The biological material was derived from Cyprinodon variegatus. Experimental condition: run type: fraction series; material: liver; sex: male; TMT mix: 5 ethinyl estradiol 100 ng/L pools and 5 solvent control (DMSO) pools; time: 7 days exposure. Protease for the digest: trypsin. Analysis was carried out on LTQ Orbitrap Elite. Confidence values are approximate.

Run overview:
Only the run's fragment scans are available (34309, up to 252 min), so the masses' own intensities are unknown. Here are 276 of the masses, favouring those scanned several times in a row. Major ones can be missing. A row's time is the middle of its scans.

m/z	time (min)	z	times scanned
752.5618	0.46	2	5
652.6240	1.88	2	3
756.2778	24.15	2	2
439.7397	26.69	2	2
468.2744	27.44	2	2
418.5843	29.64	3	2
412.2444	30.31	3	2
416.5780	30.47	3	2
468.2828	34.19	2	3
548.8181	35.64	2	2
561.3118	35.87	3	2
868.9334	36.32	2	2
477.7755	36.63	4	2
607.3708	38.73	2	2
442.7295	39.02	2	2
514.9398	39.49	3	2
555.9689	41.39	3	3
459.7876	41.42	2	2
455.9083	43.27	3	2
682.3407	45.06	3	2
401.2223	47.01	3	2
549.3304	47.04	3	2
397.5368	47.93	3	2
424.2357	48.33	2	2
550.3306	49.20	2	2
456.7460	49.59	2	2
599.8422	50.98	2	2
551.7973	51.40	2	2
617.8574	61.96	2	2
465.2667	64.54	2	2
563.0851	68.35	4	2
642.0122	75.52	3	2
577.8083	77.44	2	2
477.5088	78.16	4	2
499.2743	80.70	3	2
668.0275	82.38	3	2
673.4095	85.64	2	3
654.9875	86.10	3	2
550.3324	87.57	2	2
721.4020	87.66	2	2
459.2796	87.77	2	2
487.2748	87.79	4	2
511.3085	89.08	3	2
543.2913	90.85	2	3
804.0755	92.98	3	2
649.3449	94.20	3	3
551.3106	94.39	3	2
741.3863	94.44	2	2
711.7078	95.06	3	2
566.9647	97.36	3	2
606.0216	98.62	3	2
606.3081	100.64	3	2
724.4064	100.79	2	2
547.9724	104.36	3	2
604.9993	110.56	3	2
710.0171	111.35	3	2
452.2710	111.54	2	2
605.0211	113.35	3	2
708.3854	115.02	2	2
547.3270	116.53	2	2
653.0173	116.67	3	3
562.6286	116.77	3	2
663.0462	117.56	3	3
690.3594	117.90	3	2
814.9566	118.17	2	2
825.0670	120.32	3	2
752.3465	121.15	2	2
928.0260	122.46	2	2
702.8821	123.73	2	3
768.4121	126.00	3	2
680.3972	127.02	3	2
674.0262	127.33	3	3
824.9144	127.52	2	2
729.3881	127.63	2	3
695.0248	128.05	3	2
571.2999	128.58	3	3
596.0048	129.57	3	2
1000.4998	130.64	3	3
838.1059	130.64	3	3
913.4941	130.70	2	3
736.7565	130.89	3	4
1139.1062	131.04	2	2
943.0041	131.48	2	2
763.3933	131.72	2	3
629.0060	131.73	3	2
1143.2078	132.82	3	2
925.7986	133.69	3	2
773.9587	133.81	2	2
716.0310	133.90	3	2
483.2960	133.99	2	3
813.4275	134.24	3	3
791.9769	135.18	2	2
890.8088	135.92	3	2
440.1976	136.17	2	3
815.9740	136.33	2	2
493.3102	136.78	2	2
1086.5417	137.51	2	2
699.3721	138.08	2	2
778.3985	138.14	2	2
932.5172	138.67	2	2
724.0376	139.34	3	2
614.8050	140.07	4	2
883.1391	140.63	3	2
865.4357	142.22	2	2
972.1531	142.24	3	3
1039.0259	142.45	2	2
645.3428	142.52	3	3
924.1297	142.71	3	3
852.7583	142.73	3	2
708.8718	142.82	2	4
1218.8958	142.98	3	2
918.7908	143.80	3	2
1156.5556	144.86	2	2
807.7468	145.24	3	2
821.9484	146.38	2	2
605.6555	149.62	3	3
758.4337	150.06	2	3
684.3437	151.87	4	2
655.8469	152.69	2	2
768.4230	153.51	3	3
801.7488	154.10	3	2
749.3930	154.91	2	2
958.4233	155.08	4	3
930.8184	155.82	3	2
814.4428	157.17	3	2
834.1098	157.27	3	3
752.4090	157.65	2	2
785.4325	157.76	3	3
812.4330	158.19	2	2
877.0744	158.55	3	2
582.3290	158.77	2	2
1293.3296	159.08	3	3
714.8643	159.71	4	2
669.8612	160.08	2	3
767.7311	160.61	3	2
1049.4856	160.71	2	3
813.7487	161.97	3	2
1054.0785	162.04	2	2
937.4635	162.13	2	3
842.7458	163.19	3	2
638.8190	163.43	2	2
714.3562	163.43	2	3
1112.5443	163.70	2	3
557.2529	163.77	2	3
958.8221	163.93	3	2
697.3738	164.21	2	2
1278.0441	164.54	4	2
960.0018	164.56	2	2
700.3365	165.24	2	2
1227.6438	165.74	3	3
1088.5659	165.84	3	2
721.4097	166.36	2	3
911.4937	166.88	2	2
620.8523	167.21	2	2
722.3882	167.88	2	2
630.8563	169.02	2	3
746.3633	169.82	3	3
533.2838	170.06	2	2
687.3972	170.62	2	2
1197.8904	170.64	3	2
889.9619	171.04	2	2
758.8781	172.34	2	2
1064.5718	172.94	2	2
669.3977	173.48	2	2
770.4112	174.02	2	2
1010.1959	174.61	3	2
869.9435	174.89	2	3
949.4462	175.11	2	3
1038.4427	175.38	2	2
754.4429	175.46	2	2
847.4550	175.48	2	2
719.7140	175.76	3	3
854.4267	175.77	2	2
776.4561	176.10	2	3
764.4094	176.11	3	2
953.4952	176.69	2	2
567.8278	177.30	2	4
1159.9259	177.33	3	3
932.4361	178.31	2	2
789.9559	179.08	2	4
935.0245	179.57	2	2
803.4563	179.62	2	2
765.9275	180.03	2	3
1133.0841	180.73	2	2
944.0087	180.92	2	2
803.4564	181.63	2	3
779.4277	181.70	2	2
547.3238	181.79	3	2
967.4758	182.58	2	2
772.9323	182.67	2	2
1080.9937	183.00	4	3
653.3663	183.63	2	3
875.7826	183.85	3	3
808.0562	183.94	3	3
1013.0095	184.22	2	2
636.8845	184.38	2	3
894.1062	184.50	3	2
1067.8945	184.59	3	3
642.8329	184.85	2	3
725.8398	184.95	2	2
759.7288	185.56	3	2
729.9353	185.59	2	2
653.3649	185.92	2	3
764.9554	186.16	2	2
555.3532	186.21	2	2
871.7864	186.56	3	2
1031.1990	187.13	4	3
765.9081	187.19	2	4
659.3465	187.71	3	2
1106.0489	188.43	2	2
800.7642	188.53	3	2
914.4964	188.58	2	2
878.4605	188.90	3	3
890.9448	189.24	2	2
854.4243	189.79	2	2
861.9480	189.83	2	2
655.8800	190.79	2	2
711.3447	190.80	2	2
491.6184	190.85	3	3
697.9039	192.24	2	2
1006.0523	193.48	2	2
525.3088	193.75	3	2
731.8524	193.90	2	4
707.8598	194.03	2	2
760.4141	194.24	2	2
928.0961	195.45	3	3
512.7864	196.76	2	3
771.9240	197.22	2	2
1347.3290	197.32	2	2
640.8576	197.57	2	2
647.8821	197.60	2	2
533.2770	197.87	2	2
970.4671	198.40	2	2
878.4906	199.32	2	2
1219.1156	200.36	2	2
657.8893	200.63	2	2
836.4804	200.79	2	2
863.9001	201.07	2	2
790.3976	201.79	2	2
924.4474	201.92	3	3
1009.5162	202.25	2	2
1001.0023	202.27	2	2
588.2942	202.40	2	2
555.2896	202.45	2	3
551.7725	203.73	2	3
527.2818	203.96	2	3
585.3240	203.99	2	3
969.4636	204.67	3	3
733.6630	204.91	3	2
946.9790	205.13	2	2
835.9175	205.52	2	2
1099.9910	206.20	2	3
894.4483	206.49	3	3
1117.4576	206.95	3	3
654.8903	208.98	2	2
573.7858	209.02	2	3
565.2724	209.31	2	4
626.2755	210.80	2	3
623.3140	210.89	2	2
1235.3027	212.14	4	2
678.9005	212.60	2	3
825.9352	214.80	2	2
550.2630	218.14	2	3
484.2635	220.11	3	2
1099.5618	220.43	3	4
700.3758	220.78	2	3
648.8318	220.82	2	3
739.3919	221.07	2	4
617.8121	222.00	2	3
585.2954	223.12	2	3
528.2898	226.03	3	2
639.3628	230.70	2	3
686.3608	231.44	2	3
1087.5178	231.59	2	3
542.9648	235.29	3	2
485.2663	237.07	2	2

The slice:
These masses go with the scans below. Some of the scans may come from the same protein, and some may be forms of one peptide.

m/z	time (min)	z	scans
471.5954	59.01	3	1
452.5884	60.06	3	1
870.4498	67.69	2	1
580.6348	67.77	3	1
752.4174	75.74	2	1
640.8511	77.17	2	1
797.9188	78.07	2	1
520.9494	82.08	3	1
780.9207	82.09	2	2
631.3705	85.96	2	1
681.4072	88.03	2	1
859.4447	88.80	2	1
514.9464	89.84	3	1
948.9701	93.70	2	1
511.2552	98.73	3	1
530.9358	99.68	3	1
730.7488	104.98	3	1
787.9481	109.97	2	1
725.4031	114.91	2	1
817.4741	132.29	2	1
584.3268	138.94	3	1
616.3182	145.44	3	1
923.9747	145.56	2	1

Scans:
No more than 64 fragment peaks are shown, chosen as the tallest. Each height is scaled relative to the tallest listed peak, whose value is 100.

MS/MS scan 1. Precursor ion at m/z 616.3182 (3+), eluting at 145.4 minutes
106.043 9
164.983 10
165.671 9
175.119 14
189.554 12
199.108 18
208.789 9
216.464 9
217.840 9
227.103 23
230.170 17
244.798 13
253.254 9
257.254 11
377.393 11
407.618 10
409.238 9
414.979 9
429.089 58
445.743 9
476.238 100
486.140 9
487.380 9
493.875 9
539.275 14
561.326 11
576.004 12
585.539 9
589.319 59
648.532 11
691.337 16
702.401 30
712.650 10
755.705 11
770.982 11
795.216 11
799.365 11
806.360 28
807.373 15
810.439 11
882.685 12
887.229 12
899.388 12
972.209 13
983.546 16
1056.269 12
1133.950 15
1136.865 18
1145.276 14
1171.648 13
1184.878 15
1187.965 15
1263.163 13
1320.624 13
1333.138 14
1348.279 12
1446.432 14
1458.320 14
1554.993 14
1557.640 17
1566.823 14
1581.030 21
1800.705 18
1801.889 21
Peptide candidates:
* [+229.1629]-MDILPELDTAESQR (90%)
Ions assigned: {"175.119": "y1", "691.337": "y6", "806.360": "y7", "476.238": "b2", "589.319": "b3", "702.401": "b4", "561.326": "a3", "230.170": "tag ion"}

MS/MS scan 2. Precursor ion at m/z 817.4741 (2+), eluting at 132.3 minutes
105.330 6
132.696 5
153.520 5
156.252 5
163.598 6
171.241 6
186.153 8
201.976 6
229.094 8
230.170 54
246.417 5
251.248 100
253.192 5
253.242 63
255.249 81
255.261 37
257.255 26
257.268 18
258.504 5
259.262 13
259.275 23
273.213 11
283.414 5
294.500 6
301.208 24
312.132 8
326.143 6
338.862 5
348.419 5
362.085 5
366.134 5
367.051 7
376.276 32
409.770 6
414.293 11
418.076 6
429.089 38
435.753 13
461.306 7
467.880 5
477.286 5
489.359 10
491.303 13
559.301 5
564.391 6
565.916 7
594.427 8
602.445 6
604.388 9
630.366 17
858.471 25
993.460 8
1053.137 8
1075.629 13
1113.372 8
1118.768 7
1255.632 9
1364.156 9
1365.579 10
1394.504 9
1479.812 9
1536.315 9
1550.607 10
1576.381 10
Peptide candidates:
* [+229.1629]-ALSELDATLDK[+229.1629] (85%)
* something else (15%)
Ions assigned: {"376.276": "y1", "491.303": "y2", "604.388": "y3", "301.208": "b1", "414.293": "b2", "630.366": "b4", "858.471": "b6", "273.213": "a1", "230.170": "tag ion"}

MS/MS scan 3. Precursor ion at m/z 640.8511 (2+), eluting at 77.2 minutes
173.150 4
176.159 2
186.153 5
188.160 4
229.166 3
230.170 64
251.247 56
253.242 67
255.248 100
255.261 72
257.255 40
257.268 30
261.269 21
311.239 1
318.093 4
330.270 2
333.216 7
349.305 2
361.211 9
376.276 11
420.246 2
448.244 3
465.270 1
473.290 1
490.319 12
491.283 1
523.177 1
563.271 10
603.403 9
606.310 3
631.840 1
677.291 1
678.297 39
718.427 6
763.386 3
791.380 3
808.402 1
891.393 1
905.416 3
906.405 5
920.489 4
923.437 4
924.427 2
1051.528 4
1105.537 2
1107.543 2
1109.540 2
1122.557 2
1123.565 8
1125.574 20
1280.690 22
Peptide candidates:
* [+229.1629]-MSDDINK[+229.1629] (99%)
Ions assigned: {"376.276": "y1", "490.319": "y2", "603.403": "y3", "718.427": "y4", "920.489": "y6", "361.211": "b1", "448.244": "b2", "563.271": "b3", "678.297": "b4", "791.380": "b5", "905.416": "b6", "473.290": "y2-NH3", "333.216": "a1", "420.246": "a2", "763.386": "a5", "631.840": "p-H2O++", "1280.690": "p", "230.170": "tag ion"}

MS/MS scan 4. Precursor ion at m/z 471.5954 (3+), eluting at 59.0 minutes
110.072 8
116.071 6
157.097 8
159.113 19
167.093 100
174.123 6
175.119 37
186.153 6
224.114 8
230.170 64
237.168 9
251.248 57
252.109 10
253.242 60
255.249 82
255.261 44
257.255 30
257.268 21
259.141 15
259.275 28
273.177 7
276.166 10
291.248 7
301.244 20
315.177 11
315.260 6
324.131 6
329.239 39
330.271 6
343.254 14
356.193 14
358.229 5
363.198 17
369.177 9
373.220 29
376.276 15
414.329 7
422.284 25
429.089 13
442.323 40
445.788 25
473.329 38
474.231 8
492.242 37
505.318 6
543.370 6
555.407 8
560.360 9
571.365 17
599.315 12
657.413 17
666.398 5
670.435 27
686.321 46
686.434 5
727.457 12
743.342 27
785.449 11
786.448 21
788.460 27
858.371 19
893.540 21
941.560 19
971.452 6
Peptide candidates:
* [+229.1629]-VLIDGH[+57.0215]ESTR (90%)
Ions assigned: {"175.119": "y1", "276.166": "y2", "363.198": "y3", "492.242": "y4", "686.321": "y5", "743.342": "y6", "858.371": "y7", "971.452": "y8", "329.239": "b1", "442.323": "b2", "555.407": "b3", "670.435": "b4", "727.457": "b5", "259.141": "y2-NH3", "474.231": "y4-H2O", "301.244": "a1", "414.329": "a2", "110.072": "Imm-H", "230.170": "tag ion"}

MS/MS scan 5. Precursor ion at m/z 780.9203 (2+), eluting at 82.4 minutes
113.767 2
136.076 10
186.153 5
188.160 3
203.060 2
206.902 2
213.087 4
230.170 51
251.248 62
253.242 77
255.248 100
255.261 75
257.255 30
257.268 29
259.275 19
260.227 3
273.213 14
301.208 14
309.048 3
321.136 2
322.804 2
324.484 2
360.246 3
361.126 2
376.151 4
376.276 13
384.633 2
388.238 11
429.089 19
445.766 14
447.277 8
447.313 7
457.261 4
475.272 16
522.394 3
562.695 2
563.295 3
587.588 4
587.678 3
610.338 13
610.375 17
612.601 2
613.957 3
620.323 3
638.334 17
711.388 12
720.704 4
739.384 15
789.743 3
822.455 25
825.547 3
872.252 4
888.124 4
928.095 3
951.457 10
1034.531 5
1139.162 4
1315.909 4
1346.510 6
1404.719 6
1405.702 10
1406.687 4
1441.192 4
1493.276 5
Peptide candidates:
* [+229.1629]-ASSYTPDYAK[+229.1629] (99%)
Ions assigned: {"376.276": "y1", "447.313": "y2", "610.375": "y3", "822.455": "y5", "301.208": "b1", "388.238": "b2", "475.272": "b3", "638.334": "b4", "739.384": "b5", "951.457": "b7", "457.261": "b3-H2O", "620.323": "b4-H2O", "273.213": "a1", "360.246": "a2", "447.277": "a3", "610.338": "a4", "711.388": "a5", "376.151": "int PDY", "136.076": "Imm-Y", "230.170": "tag ion"}

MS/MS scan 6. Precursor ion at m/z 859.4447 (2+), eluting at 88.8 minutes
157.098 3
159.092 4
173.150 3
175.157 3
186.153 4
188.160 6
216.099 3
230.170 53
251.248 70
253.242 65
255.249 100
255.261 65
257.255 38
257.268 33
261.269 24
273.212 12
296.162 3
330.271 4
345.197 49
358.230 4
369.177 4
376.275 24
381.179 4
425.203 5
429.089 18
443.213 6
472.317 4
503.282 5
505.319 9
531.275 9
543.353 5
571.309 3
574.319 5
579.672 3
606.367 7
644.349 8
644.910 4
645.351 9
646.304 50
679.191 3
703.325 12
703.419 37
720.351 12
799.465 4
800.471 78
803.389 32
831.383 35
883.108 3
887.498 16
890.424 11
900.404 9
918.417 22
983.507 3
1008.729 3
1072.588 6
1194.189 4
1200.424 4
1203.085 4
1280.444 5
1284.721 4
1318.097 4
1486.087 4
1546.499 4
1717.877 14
Peptide candidates:
* [+229.1629]-DWDGQSPPTEK[+229.1629] (99%)
Ions assigned: {"376.275": "y1", "505.319": "y2", "606.367": "y3", "703.419": "y4", "800.471": "y5", "887.498": "y6", "1072.588": "y8", "345.197": "b1", "531.275": "b2", "646.304": "b3", "703.325": "b4", "831.383": "b5", "918.417": "b6", "900.404": "b6-H2O", "503.282": "a2", "803.389": "a5", "890.424": "a6", "1717.877": "p", "296.162": "int PPT", "425.203": "int PPTE", "159.092": "Imm-W", "230.170": "tag ion"}

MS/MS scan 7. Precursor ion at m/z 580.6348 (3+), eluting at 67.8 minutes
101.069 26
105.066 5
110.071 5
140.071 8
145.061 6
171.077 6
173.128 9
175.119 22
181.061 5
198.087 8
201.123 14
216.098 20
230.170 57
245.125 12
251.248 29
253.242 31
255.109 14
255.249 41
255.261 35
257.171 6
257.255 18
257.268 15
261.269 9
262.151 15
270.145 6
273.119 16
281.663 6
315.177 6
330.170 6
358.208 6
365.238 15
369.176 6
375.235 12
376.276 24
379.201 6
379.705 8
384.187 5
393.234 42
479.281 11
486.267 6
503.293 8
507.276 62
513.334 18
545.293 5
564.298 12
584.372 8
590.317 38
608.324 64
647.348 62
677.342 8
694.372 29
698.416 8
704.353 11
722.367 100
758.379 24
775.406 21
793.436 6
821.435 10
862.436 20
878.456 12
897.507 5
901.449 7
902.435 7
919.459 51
Peptide candidates:
* [+229.1629]-YNTNVGSQGSQLSR (99%)
Ions assigned: {"175.119": "y1", "262.151": "y2", "375.235": "y3", "503.293": "y4", "647.348": "y6", "775.406": "y7", "862.436": "y8", "919.459": "y9", "393.234": "b1", "507.276": "b2", "608.324": "b3", "722.367": "b4", "821.435": "b5", "878.456": "b6", "245.125": "y2-NH3", "358.208": "y3-NH3", "486.267": "y4-NH3", "758.379": "y7-NH3", "379.201": "y7-H2O++", "901.449": "y9-H2O", "902.435": "y9-NH3", "704.353": "b4-H2O", "365.238": "a1", "479.281": "a2", "694.372": "a4", "793.436": "a5", "145.061": "int GS", "173.128": "int LS-CO", "198.087": "int NT-H2O", "201.123": "int LS", "216.098": "int NT", "255.109": "int GSQ-H2O", "273.119": "int GSQ", "101.069": "Imm-Q", "230.170": "tag ion"}

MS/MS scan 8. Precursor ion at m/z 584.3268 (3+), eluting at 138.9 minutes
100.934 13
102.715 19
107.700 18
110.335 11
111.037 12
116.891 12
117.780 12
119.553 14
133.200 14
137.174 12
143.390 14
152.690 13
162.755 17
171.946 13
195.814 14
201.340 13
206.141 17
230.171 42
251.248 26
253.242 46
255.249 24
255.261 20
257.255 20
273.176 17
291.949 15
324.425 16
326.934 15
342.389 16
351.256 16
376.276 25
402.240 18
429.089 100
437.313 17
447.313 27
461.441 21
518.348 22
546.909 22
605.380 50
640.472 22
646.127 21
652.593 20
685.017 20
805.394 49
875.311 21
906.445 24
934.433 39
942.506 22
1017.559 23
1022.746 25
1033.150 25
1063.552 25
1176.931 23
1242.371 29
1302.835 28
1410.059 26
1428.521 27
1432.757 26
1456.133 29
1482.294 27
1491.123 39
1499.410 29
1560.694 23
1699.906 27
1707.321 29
Peptide candidates:
* [+229.1629]-EISMDEVISAAK[+229.1629] (90%)
Ions assigned: {"376.276": "y1", "447.313": "y2", "518.348": "y3", "605.380": "y4", "805.394": "b5", "934.433": "b6", "906.445": "a6", "230.171": "tag ion"}

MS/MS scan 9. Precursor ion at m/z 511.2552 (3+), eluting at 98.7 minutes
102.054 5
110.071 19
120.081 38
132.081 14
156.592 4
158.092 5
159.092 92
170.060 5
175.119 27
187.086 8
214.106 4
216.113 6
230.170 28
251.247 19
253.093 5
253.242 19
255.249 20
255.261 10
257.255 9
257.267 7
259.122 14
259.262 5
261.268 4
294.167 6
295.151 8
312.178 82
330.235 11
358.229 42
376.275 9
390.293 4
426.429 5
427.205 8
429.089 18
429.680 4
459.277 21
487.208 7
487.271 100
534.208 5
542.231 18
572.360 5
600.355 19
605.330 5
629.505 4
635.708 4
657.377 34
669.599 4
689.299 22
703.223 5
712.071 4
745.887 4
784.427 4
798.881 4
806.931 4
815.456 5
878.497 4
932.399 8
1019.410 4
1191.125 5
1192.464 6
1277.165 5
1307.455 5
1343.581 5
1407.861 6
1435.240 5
Peptide candidates:
* [+229.1629]-QEIGWFDDHR (99%)
Ions assigned: {"175.119": "y1", "312.178": "y2", "156.592": "y2++", "427.205": "y3", "214.106": "y3++", "542.231": "y4", "689.299": "y5", "932.399": "y7", "358.229": "b1", "487.271": "b2", "600.355": "b3", "657.377": "b4", "158.092": "y1-NH3", "294.167": "y2-H2O", "295.151": "y2-NH3", "429.680": "y6-NH3++", "330.235": "a1", "459.277": "a2", "572.360": "a3", "253.093": "int DH", "102.054": "Imm-E", "110.071": "Imm-H", "120.081": "Imm-F", "159.092": "Imm-W", "230.170": "tag ion"}

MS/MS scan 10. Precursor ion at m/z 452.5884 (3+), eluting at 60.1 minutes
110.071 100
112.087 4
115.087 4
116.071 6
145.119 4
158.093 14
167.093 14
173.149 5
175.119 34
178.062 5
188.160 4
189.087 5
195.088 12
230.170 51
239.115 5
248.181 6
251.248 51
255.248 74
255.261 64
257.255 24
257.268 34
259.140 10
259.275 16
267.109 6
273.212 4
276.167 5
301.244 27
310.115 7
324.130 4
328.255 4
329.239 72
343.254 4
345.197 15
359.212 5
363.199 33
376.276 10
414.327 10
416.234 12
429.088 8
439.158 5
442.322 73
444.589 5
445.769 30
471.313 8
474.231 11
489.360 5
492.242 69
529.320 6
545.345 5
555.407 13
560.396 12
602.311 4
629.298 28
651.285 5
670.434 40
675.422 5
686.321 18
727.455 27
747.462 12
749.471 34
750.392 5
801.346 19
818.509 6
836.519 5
Relative to scan 4, the neutral mass is about 57.02 Da lighter. Recurring here: that scan's b2, b3, b4, b5, y1, y2, y3 and y4. Moved by the same mass: scan 4's y5 to 629.298, y6 to 686.321, y7 to 801.346.
Peptide candidates:
* [+229.1629]-VLIDGHESTR (99%)
Ions assigned: {"175.119": "y1", "276.167": "y2", "363.199": "y3", "492.242": "y4", "629.298": "y5", "686.321": "y6", "801.346": "y7", "329.239": "b1", "442.322": "b2", "555.407": "b3", "670.434": "b4", "727.455": "b5", "158.093": "y1-NH3", "259.140": "y2-NH3", "474.231": "y4-H2O", "301.244": "a1", "414.327": "a2", "167.093": "int GH-CO", "189.087": "int ST", "195.088": "int GH", "239.115": "int HE-CO", "267.109": "int HE", "310.115": "int DGH", "324.130": "int GHE", "439.158": "int DGHE", "110.071": "Imm-H", "112.087": "Imm-R-NH3", "230.170": "tag ion"}

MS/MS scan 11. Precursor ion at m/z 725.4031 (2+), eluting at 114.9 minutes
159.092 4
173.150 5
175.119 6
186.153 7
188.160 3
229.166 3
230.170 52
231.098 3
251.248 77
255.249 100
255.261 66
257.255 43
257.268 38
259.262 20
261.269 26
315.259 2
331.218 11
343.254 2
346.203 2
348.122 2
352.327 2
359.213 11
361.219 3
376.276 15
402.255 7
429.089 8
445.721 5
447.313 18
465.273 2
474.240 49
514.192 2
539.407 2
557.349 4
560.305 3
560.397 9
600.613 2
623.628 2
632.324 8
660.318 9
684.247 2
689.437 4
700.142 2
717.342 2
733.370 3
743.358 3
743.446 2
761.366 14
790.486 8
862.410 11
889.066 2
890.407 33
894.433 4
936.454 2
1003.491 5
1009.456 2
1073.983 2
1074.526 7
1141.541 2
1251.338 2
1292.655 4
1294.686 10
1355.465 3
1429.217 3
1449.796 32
Peptide candidates:
* [+229.1629]-EDWTEIAK[+229.1629] (99%)
Ions assigned: {"376.276": "y1", "447.313": "y2", "560.397": "y3", "689.437": "y4", "790.486": "y5", "359.213": "b1", "474.240": "b2", "660.318": "b3", "761.366": "b4", "890.407": "b5", "1003.491": "b6", "1074.526": "b7", "743.358": "b4-H2O", "331.218": "a1", "632.324": "a3", "733.370": "a4", "862.410": "a5", "1449.796": "p", "159.092": "Imm-W", "230.170": "tag ion"}

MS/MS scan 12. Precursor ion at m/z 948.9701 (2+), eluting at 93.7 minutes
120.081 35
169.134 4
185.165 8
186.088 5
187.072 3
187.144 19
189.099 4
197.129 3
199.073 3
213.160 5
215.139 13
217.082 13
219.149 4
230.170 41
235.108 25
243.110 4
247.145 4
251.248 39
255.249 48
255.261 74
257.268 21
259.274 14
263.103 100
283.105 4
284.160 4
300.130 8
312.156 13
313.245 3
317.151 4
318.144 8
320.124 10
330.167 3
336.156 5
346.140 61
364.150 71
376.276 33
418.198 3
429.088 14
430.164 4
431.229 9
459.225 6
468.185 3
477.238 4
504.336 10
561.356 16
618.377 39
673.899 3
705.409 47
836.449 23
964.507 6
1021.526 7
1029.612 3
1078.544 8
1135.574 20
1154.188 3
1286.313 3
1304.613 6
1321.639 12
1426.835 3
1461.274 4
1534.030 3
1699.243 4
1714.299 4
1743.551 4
Peptide candidates:
* FDTLVGEGGGQMSGGQK[+229.1629] (99%)
Ions assigned: {"376.276": "y1", "504.336": "y2", "561.356": "y3", "618.377": "y4", "705.409": "y5", "836.449": "y6", "964.507": "y7", "1021.526": "y8", "1078.544": "y9", "1135.574": "y10", "1321.639": "y12", "263.103": "b2", "364.150": "b3", "477.238": "b4", "1304.613": "y12-NH3", "346.140": "b3-H2O", "459.225": "b4-H2O", "235.108": "a2", "336.156": "a3", "185.165": "int LV-CO", "186.088": "int GQ", "187.072": "int GE", "187.144": "int TL-CO", "197.129": "int TL-H2O", "199.073": "int DT-H2O", "213.160": "int LV", "215.139": "int TL", "217.082": "int DT", "243.110": "int GGQ", "300.130": "int GGGQ", "312.156": "int DTL-H2O", "330.167": "int DTL", "120.081": "Imm-F", "230.170": "tag ion"}

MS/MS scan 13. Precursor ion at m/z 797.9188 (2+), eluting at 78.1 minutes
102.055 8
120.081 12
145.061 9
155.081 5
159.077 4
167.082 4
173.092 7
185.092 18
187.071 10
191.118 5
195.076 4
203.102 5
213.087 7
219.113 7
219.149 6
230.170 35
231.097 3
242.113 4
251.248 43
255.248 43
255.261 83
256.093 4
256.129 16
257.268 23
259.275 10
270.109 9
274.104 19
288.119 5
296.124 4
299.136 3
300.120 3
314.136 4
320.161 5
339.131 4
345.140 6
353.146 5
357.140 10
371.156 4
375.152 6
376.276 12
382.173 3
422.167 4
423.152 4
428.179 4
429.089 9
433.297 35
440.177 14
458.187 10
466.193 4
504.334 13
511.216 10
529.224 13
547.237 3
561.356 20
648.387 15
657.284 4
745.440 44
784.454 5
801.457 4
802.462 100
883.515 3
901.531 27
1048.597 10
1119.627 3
Peptide candidates:
* SGETTAFVGPSGAGK[+229.1629] (99%)
Ions assigned: {"376.276": "y1", "433.297": "y2", "504.334": "y3", "561.356": "y4", "648.387": "y5", "745.440": "y6", "802.462": "y7", "901.531": "y8", "1048.597": "y9", "1119.627": "y10", "145.061": "b2", "274.104": "b3", "375.152": "b4", "547.237": "b6", "784.454": "y7-H2O", "883.515": "y8-H2O", "256.093": "b3-H2O", "357.140": "b4-H2O", "458.187": "b5-H2O", "529.224": "b6-H2O", "155.081": "int GP", "159.077": "int GE-CO", "167.082": "int PS-H2O", "173.092": "int TA", "185.092": "int PS", "187.071": "int GE", "191.118": "int AF-CO", "203.102": "int TT", "213.087": "int ET-H2O", "219.113": "int AF", "231.097": "int ET", "242.113": "int GPS", "270.109": "int GET-H2O", "288.119": "int GET", "299.136": "int GPSG", "320.161": "int TAF", "102.055": "Imm-E", "120.081": "Imm-F", "230.170": "tag ion"}

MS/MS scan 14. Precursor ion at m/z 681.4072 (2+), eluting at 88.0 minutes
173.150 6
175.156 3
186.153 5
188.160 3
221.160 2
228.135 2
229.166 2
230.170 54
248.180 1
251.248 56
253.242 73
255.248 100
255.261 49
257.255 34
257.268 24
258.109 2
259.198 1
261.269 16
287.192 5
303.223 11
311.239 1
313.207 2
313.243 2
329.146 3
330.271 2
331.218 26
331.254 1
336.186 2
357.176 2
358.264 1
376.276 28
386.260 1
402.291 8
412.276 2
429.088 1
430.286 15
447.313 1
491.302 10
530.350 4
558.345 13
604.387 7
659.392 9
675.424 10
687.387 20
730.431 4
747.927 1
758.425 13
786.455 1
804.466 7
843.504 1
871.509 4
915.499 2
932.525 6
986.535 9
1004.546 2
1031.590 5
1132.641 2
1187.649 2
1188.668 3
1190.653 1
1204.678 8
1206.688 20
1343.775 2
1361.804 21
Peptide candidates:
* [+229.1629]-TVQEALDK[+229.1629] (99%)
Ions assigned: {"376.276": "y1", "491.302": "y2", "604.387": "y3", "675.424": "y4", "804.466": "y5", "932.525": "y6", "1031.590": "y7", "331.218": "b1", "430.286": "b2", "558.345": "b3", "687.387": "b4", "758.425": "b5", "871.509": "b6", "986.535": "b7", "358.264": "y1-H2O", "786.455": "y5-H2O", "915.499": "y6-NH3", "412.276": "b2-H2O", "303.223": "a1", "402.291": "a2", "530.350": "a3", "659.392": "a4", "730.431": "a5", "1361.804": "p", "329.146": "int QEA", "357.176": "int VQE", "230.170": "tag ion"}

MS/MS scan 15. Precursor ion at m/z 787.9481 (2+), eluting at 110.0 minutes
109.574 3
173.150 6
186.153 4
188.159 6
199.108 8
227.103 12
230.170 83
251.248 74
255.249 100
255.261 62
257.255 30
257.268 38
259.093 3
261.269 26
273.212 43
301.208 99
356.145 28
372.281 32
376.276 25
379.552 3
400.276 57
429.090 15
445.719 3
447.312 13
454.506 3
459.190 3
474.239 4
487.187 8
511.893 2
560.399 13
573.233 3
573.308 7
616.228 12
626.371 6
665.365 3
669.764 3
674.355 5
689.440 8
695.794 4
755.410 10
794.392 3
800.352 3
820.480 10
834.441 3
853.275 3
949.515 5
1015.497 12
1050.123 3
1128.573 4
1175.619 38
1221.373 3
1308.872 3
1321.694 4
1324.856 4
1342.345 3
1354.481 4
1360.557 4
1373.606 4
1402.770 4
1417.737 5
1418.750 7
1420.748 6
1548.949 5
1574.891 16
Peptide candidates:
* [+229.1629]-AVPEEMELAK[+229.1629] (99%)
Ions assigned: {"376.276": "y1", "447.312": "y2", "560.399": "y3", "689.440": "y4", "820.480": "y5", "949.515": "y6", "1175.619": "y8", "301.208": "b1", "400.276": "b2", "626.371": "b4", "755.410": "b5", "1015.497": "b7", "1128.573": "b8", "273.212": "a1", "372.281": "a2", "1574.891": "p", "356.145": "int PEE", "487.187": "int PEEM", "616.228": "int PEEME", "230.170": "tag ion"}

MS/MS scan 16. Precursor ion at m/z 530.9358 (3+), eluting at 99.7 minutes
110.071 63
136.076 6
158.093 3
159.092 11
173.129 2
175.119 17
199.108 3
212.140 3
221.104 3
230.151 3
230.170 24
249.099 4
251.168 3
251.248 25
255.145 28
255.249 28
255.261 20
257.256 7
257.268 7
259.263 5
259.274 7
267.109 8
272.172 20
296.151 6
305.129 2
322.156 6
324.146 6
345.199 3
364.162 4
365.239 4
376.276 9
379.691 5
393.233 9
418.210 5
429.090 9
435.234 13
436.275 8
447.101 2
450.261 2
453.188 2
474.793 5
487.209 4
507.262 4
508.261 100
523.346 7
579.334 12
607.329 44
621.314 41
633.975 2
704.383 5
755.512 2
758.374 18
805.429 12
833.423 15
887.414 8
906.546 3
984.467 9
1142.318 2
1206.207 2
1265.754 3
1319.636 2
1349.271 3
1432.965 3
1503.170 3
Peptide candidates:
* [+229.1629]-YDVPEHWYPR (99%)
Ions assigned: {"175.119": "y1", "272.172": "y2", "435.234": "y3", "621.314": "y4", "758.374": "y5", "379.691": "y5++", "887.414": "y6", "984.467": "y7", "393.233": "b1", "508.261": "b2", "607.329": "b3", "704.383": "b4", "833.423": "b5", "1319.636": "b8", "158.093": "y1-NH3", "255.145": "y2-NH3", "418.210": "y3-NH3", "365.239": "a1", "579.334": "a3", "805.429": "a5", "249.099": "int EH-H2O", "267.109": "int EH", "296.151": "int HW-CO", "324.146": "int HW", "364.162": "int PEH", "453.188": "int EHW", "487.209": "int HWY", "110.071": "Imm-H", "136.076": "Imm-Y", "159.092": "Imm-W", "230.170": "tag ion"}

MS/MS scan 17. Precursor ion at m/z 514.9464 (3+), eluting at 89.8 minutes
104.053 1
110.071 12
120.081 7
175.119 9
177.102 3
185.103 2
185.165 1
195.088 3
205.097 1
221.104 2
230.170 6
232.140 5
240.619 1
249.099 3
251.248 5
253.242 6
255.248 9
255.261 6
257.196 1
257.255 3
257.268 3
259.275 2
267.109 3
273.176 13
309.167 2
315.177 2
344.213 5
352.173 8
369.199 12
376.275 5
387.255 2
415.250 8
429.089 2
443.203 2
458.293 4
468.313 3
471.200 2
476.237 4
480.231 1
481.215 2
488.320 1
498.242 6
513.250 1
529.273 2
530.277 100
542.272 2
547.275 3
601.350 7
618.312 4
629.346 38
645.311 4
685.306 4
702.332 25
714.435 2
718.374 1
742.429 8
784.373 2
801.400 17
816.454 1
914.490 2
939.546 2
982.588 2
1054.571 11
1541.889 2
Peptide candidates:
* [+229.1629]-NADVIVGFEHGR (99%)
Ions assigned: {"175.119": "y1", "232.140": "y2", "369.199": "y3", "185.103": "y3++", "498.242": "y4", "645.311": "y5", "702.332": "y6", "801.400": "y7", "914.490": "y8", "344.213": "b1", "415.250": "b2", "530.277": "b3", "629.346": "b4", "742.429": "b5", "352.173": "y3-NH3", "480.231": "y4-H2O", "481.215": "y4-NH3", "240.619": "y4-H2O++", "685.306": "y6-NH3", "784.373": "y7-NH3", "513.250": "b3-NH3", "387.255": "a2", "601.350": "a4", "714.435": "a5", "177.102": "int GF-CO", "195.088": "int HG", "205.097": "int GF", "249.099": "int EH-H2O", "267.109": "int EH", "471.200": "int GFEH", "110.071": "Imm-H", "120.081": "Imm-F", "230.170": "tag ion"}

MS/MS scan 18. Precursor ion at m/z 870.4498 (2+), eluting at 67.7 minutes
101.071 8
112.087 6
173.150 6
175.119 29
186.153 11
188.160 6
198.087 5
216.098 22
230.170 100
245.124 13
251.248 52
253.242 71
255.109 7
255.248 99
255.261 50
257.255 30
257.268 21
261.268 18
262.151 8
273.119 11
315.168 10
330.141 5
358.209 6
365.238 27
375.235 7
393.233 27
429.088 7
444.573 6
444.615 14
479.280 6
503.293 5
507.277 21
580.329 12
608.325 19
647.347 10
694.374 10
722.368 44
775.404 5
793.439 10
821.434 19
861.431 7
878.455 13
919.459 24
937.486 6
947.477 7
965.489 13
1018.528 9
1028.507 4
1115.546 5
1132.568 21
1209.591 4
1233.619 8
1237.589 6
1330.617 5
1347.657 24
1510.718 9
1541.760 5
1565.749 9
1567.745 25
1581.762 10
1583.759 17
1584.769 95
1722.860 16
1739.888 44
The same neutral mass as scan 7, at another charge and at about the same time. Shared peaks include that scan's b6, y1, y2, y3, y4, y6, y7 and y9.
Peptide candidates:
* [+229.1629]-YNTNVGSQGSQLSR (99%)
Ions assigned: {"175.119": "y1", "262.151": "y2", "375.235": "y3", "503.293": "y4", "647.347": "y6", "775.404": "y7", "919.459": "y9", "1018.528": "y10", "1132.568": "y11", "1233.619": "y12", "1347.657": "y13", "393.233": "b1", "507.277": "b2", "608.325": "b3", "722.368": "b4", "821.434": "b5", "878.455": "b6", "965.489": "b7", "245.124": "y2-NH3", "358.209": "y3-NH3", "1115.546": "y11-NH3", "947.477": "b7-H2O", "365.238": "a1", "479.280": "a2", "580.329": "a3", "694.374": "a4", "793.439": "a5", "1739.888": "p", "255.109": "int GSQ-H2O", "273.119": "int GSQ", "315.168": "int TNV", "330.141": "int NTN", "101.071": "Imm-Q", "112.087": "Imm-R-NH3", "230.170": "tag ion"}

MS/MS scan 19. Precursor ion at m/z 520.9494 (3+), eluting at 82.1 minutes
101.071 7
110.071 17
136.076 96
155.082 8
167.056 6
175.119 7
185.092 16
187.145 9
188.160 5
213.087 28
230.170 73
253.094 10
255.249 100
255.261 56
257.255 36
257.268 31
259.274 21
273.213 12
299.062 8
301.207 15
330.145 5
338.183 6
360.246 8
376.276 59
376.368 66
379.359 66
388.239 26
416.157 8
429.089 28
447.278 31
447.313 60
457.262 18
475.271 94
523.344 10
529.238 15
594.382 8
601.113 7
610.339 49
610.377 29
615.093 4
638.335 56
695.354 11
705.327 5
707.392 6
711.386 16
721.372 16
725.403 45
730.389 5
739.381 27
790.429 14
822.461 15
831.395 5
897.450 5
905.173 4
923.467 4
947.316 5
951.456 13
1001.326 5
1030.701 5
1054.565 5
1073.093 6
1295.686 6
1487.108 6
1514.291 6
Same neutral mass as scan 5, at another charge and at about the same time. Shared peaks include that scan's b3, b4, b5, b7, y1, y2, y3 and y5.
Peptide candidates:
* [+229.1629]-ASSYTPDYAK[+229.1629] (99%)
Ions assigned: {"376.276": "y1", "447.313": "y2", "610.377": "y3", "725.403": "y4", "822.461": "y5", "301.207": "b1", "388.239": "b2", "475.271": "b3", "638.335": "b4", "739.381": "b5", "951.456": "b7", "707.392": "y4-H2O", "457.262": "b3-H2O", "721.372": "b5-H2O", "273.213": "a1", "360.246": "a2", "447.278": "a3", "610.339": "a4", "711.386": "a5", "923.467": "a7", "185.092": "int PD-CO", "213.087": "int PD", "136.076": "Imm-Y", "230.170": "tag ion"}

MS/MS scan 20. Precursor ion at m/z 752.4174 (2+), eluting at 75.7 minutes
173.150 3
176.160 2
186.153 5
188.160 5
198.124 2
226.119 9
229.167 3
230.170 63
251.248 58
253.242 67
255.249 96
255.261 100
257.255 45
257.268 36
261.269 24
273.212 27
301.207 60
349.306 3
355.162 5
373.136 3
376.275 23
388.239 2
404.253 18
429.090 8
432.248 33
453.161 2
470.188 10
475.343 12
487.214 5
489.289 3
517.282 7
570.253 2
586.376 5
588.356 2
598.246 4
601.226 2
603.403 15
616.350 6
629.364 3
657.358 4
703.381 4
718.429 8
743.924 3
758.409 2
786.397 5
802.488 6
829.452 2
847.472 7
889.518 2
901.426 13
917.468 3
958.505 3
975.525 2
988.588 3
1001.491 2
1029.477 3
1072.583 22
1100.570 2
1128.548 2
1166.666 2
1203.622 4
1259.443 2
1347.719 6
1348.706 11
Peptide candidates:
* [+229.1629]-AMPQEDQVK[+229.1629] (99%)
Ions assigned: {"376.275": "y1", "475.343": "y2", "603.403": "y3", "718.429": "y4", "847.472": "y5", "975.525": "y6", "1072.583": "y7", "1203.622": "y8", "301.207": "b1", "432.248": "b2", "657.358": "b4", "786.397": "b5", "901.426": "b6", "1029.477": "b7", "1128.548": "b8", "586.376": "y3-NH3", "958.505": "y6-NH3", "273.212": "a1", "404.253": "a2", "629.364": "a4", "758.409": "a5", "1001.491": "a7", "355.162": "int PQE", "373.136": "int QED", "470.188": "int PQED", "598.246": "int PQEDQ", "230.170": "tag ion"}

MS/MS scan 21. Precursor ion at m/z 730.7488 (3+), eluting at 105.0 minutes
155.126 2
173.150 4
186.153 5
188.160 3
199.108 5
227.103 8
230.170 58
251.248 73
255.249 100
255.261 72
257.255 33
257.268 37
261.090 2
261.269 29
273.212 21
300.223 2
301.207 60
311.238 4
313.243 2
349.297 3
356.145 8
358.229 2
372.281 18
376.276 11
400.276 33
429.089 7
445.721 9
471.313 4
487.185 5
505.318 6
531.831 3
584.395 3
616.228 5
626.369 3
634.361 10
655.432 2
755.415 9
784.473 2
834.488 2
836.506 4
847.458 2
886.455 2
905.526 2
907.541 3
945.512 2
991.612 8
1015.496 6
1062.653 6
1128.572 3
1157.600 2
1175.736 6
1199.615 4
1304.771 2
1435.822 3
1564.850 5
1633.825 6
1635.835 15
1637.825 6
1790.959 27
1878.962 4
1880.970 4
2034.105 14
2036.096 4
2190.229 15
Against scan 15, this peptide measures about 615.34 Da heavier. The peaks in common include that scan's b1, b2, b4, b5, b7, b8 and y1. Moved by the same mass: that scan's y2 to 1062.653 (y5 here), y3 to 1175.736 (y6 here), y4 to 1304.771 (y7 here), y5 to 1435.822 (y8 here), y6 to 1564.850 (y9 here).
Peptide candidates:
* [+229.1629]-AVPEEMELAK[+229.1629]EEK[+229.1629] (99%)
Ions assigned: {"376.276": "y1", "505.318": "y2", "634.361": "y3", "991.612": "y4", "1062.653": "y5", "531.831": "y5++", "1175.736": "y6", "1304.771": "y7", "1435.822": "y8", "1564.850": "y9", "847.458": "y10++", "1790.959": "y11", "945.512": "y12++", "301.207": "b1", "400.276": "b2", "626.369": "b4", "755.415": "b5", "886.455": "b6", "1015.496": "b7", "1128.572": "b8", "1199.615": "b9", "273.212": "a1", "372.281": "a2", "2190.229": "p", "356.145": "int PEE", "487.185": "int PEEM", "616.228": "int PEEME", "230.170": "tag ion"}

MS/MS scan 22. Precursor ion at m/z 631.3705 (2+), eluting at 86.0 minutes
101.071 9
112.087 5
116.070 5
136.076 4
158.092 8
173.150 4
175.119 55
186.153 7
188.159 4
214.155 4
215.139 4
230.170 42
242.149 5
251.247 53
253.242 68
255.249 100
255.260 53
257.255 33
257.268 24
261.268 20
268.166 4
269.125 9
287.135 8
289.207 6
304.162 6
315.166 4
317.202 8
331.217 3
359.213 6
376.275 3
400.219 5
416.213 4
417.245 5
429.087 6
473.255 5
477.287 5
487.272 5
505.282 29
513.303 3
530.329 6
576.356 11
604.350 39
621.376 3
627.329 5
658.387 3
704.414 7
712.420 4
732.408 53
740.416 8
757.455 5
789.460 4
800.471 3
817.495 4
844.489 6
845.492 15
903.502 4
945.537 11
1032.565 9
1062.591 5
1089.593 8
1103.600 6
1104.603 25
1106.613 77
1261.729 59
Peptide candidates:
* [+229.1629]-STSVQLLER (99%)
Ions assigned: {"175.119": "y1", "304.162": "y2", "417.245": "y3", "530.329": "y4", "658.387": "y5", "757.455": "y6", "844.489": "y7", "945.537": "y8", "317.202": "b1", "505.282": "b3", "604.350": "b4", "732.408": "b5", "845.492": "b6", "158.092": "y1-NH3", "287.135": "y2-NH3", "400.219": "y3-NH3", "513.303": "y4-NH3", "487.272": "b3-H2O", "289.207": "a1", "477.287": "a3", "576.356": "a4", "704.414": "a5", "817.495": "a6", "1261.729": "p", "315.166": "int SVQ", "416.213": "int TSVQ", "101.071": "Imm-Q", "112.087": "Imm-R-NH3", "230.170": "tag ion"}

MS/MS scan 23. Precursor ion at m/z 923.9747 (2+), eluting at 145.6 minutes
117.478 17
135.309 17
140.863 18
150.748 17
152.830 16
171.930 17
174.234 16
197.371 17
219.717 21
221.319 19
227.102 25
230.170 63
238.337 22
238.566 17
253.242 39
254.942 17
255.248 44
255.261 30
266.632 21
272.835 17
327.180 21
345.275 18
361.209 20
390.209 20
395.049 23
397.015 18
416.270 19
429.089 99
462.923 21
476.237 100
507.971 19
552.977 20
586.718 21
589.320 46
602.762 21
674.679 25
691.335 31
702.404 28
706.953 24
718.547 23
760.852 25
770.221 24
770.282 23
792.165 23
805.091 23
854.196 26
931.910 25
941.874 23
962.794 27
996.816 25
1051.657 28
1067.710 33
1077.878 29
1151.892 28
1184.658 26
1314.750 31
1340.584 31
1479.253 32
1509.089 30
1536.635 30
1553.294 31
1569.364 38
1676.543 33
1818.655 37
Same neutral mass as scan 1, in a different charge state and at about the same time. Recurring here: that scan's b2, b3, b4 and y6.
Peptide candidates:
* [+229.1629]-MDILPELDTAESQR (90%)
Ions assigned: {"390.209": "y3", "691.335": "y6", "361.209": "b1", "476.237": "b2", "589.320": "b3", "702.404": "b4", "230.170": "tag ion"}

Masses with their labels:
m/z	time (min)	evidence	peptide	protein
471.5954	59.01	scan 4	[+229.1629]-VLIDGH[+57.0215]ESTR	Bile salt export pump (A0A3Q2GFL9)
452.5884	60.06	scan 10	[+229.1629]-VLIDGHESTR	Bile salt export pump (A0A3Q2GFL9)
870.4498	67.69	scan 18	[+229.1629]-YNTNVGSQGSQLSR	Bile salt export pump (A0A3Q2GFL9)
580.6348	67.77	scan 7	[+229.1629]-YNTNVGSQGSQLSR	Bile salt export pump (A0A3Q2GFL9)
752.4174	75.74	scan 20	[+229.1629]-AMPQEDQVK[+229.1629]	Bile salt export pump (A0A3Q2GFL9)
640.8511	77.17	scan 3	[+229.1629]-MSDDINK[+229.1629]	Bile salt export pump (A0A3Q2GFL9)
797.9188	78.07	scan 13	SGETTAFVGPSGAGK[+229.1629]	Bile salt export pump (A0A3Q2GFL9)
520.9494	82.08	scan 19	[+229.1629]-ASSYTPDYAK[+229.1629]	Bile salt export pump (A0A3Q2GFL9)
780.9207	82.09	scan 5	[+229.1629]-ASSYTPDYAK[+229.1629]	Bile salt export pump (A0A3Q2GFL9)
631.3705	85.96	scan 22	[+229.1629]-STSVQLLER	Bile salt export pump (A0A3Q2GFL9)
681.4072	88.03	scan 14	[+229.1629]-TVQEALDK[+229.1629]	Bile salt export pump (A0A3Q2GFL9)
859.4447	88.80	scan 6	[+229.1629]-DWDGQSPPTEK[+229.1629]	Dihydropyrimidine dehydrogenase [NADP(+)] (A0A3Q2ED11)
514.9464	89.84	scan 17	[+229.1629]-NADVIVGFEHGR	Bile salt export pump (A0A3Q2GFL9)
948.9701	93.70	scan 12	FDTLVGEGGGQMSGGQK[+229.1629]	Bile salt export pump (A0A3Q2GFL9)
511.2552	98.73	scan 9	[+229.1629]-QEIGWFDDHR	Bile salt export pump (A0A3Q2GFL9)
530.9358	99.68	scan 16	[+229.1629]-YDVPEHWYPR	glutathione transferase (A0A3Q2C7C9)
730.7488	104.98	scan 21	[+229.1629]-AVPEEMELAK[+229.1629]EEK[+229.1629]	Dihydropyrimidine dehydrogenase [NADP(+)] (A0A3Q2ED11)
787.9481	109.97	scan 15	[+229.1629]-AVPEEMELAK[+229.1629]	Dihydropyrimidine dehydrogenase [NADP(+)] (A0A3Q2ED11)
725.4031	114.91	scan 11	[+229.1629]-EDWTEIAK[+229.1629]	Dihydropyrimidine dehydrogenase [NADP(+)] (A0A3Q2ED11)
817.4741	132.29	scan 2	[+229.1629]-ALSELDATLDK[+229.1629]	glutathione transferase (A0A3Q2C7C9)
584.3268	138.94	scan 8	[+229.1629]-EISMDEVISAAK[+229.1629]	Bile salt export pump (A0A3Q2GFL9)
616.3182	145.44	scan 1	[+229.1629]-MDILPELDTAESQR	SEC24 homolog A, COPII coat complex component (A0A3Q2DK76)
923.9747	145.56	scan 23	[+229.1629]-MDILPELDTAESQR	SEC24 homolog A, COPII coat complex component (A0A3Q2DK76)

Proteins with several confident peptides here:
- Scans 2 and 16: 2 peptides of glutathione transferase (A0A3Q2C7C9). These scans cover residues 66-75 and 124-134 of its 212 residues.
- Scans 3, 4, 5, 7, 8, 9, 10, 12, 13, 14, 17, 18, 19, 20 and 22: 12 peptides of Bile salt export pump (A0A3Q2GFL9). These scans cover residues 183-189, 428-442, 529-545, 603-614, 708-716, 834-843, 975-984, 1061-1069, 1078-1087, 1123-1134, 1149-1162 and 1197-1204 of its 1262 residues.
- Scans 6, 11, 15 and 21: 4 peptides of Dihydropyrimidine dehydrogenase [NADP(+)] (A0A3Q2ED11). These scans cover residues 372-384, 648-655 and 847-857 of its 1022 residues.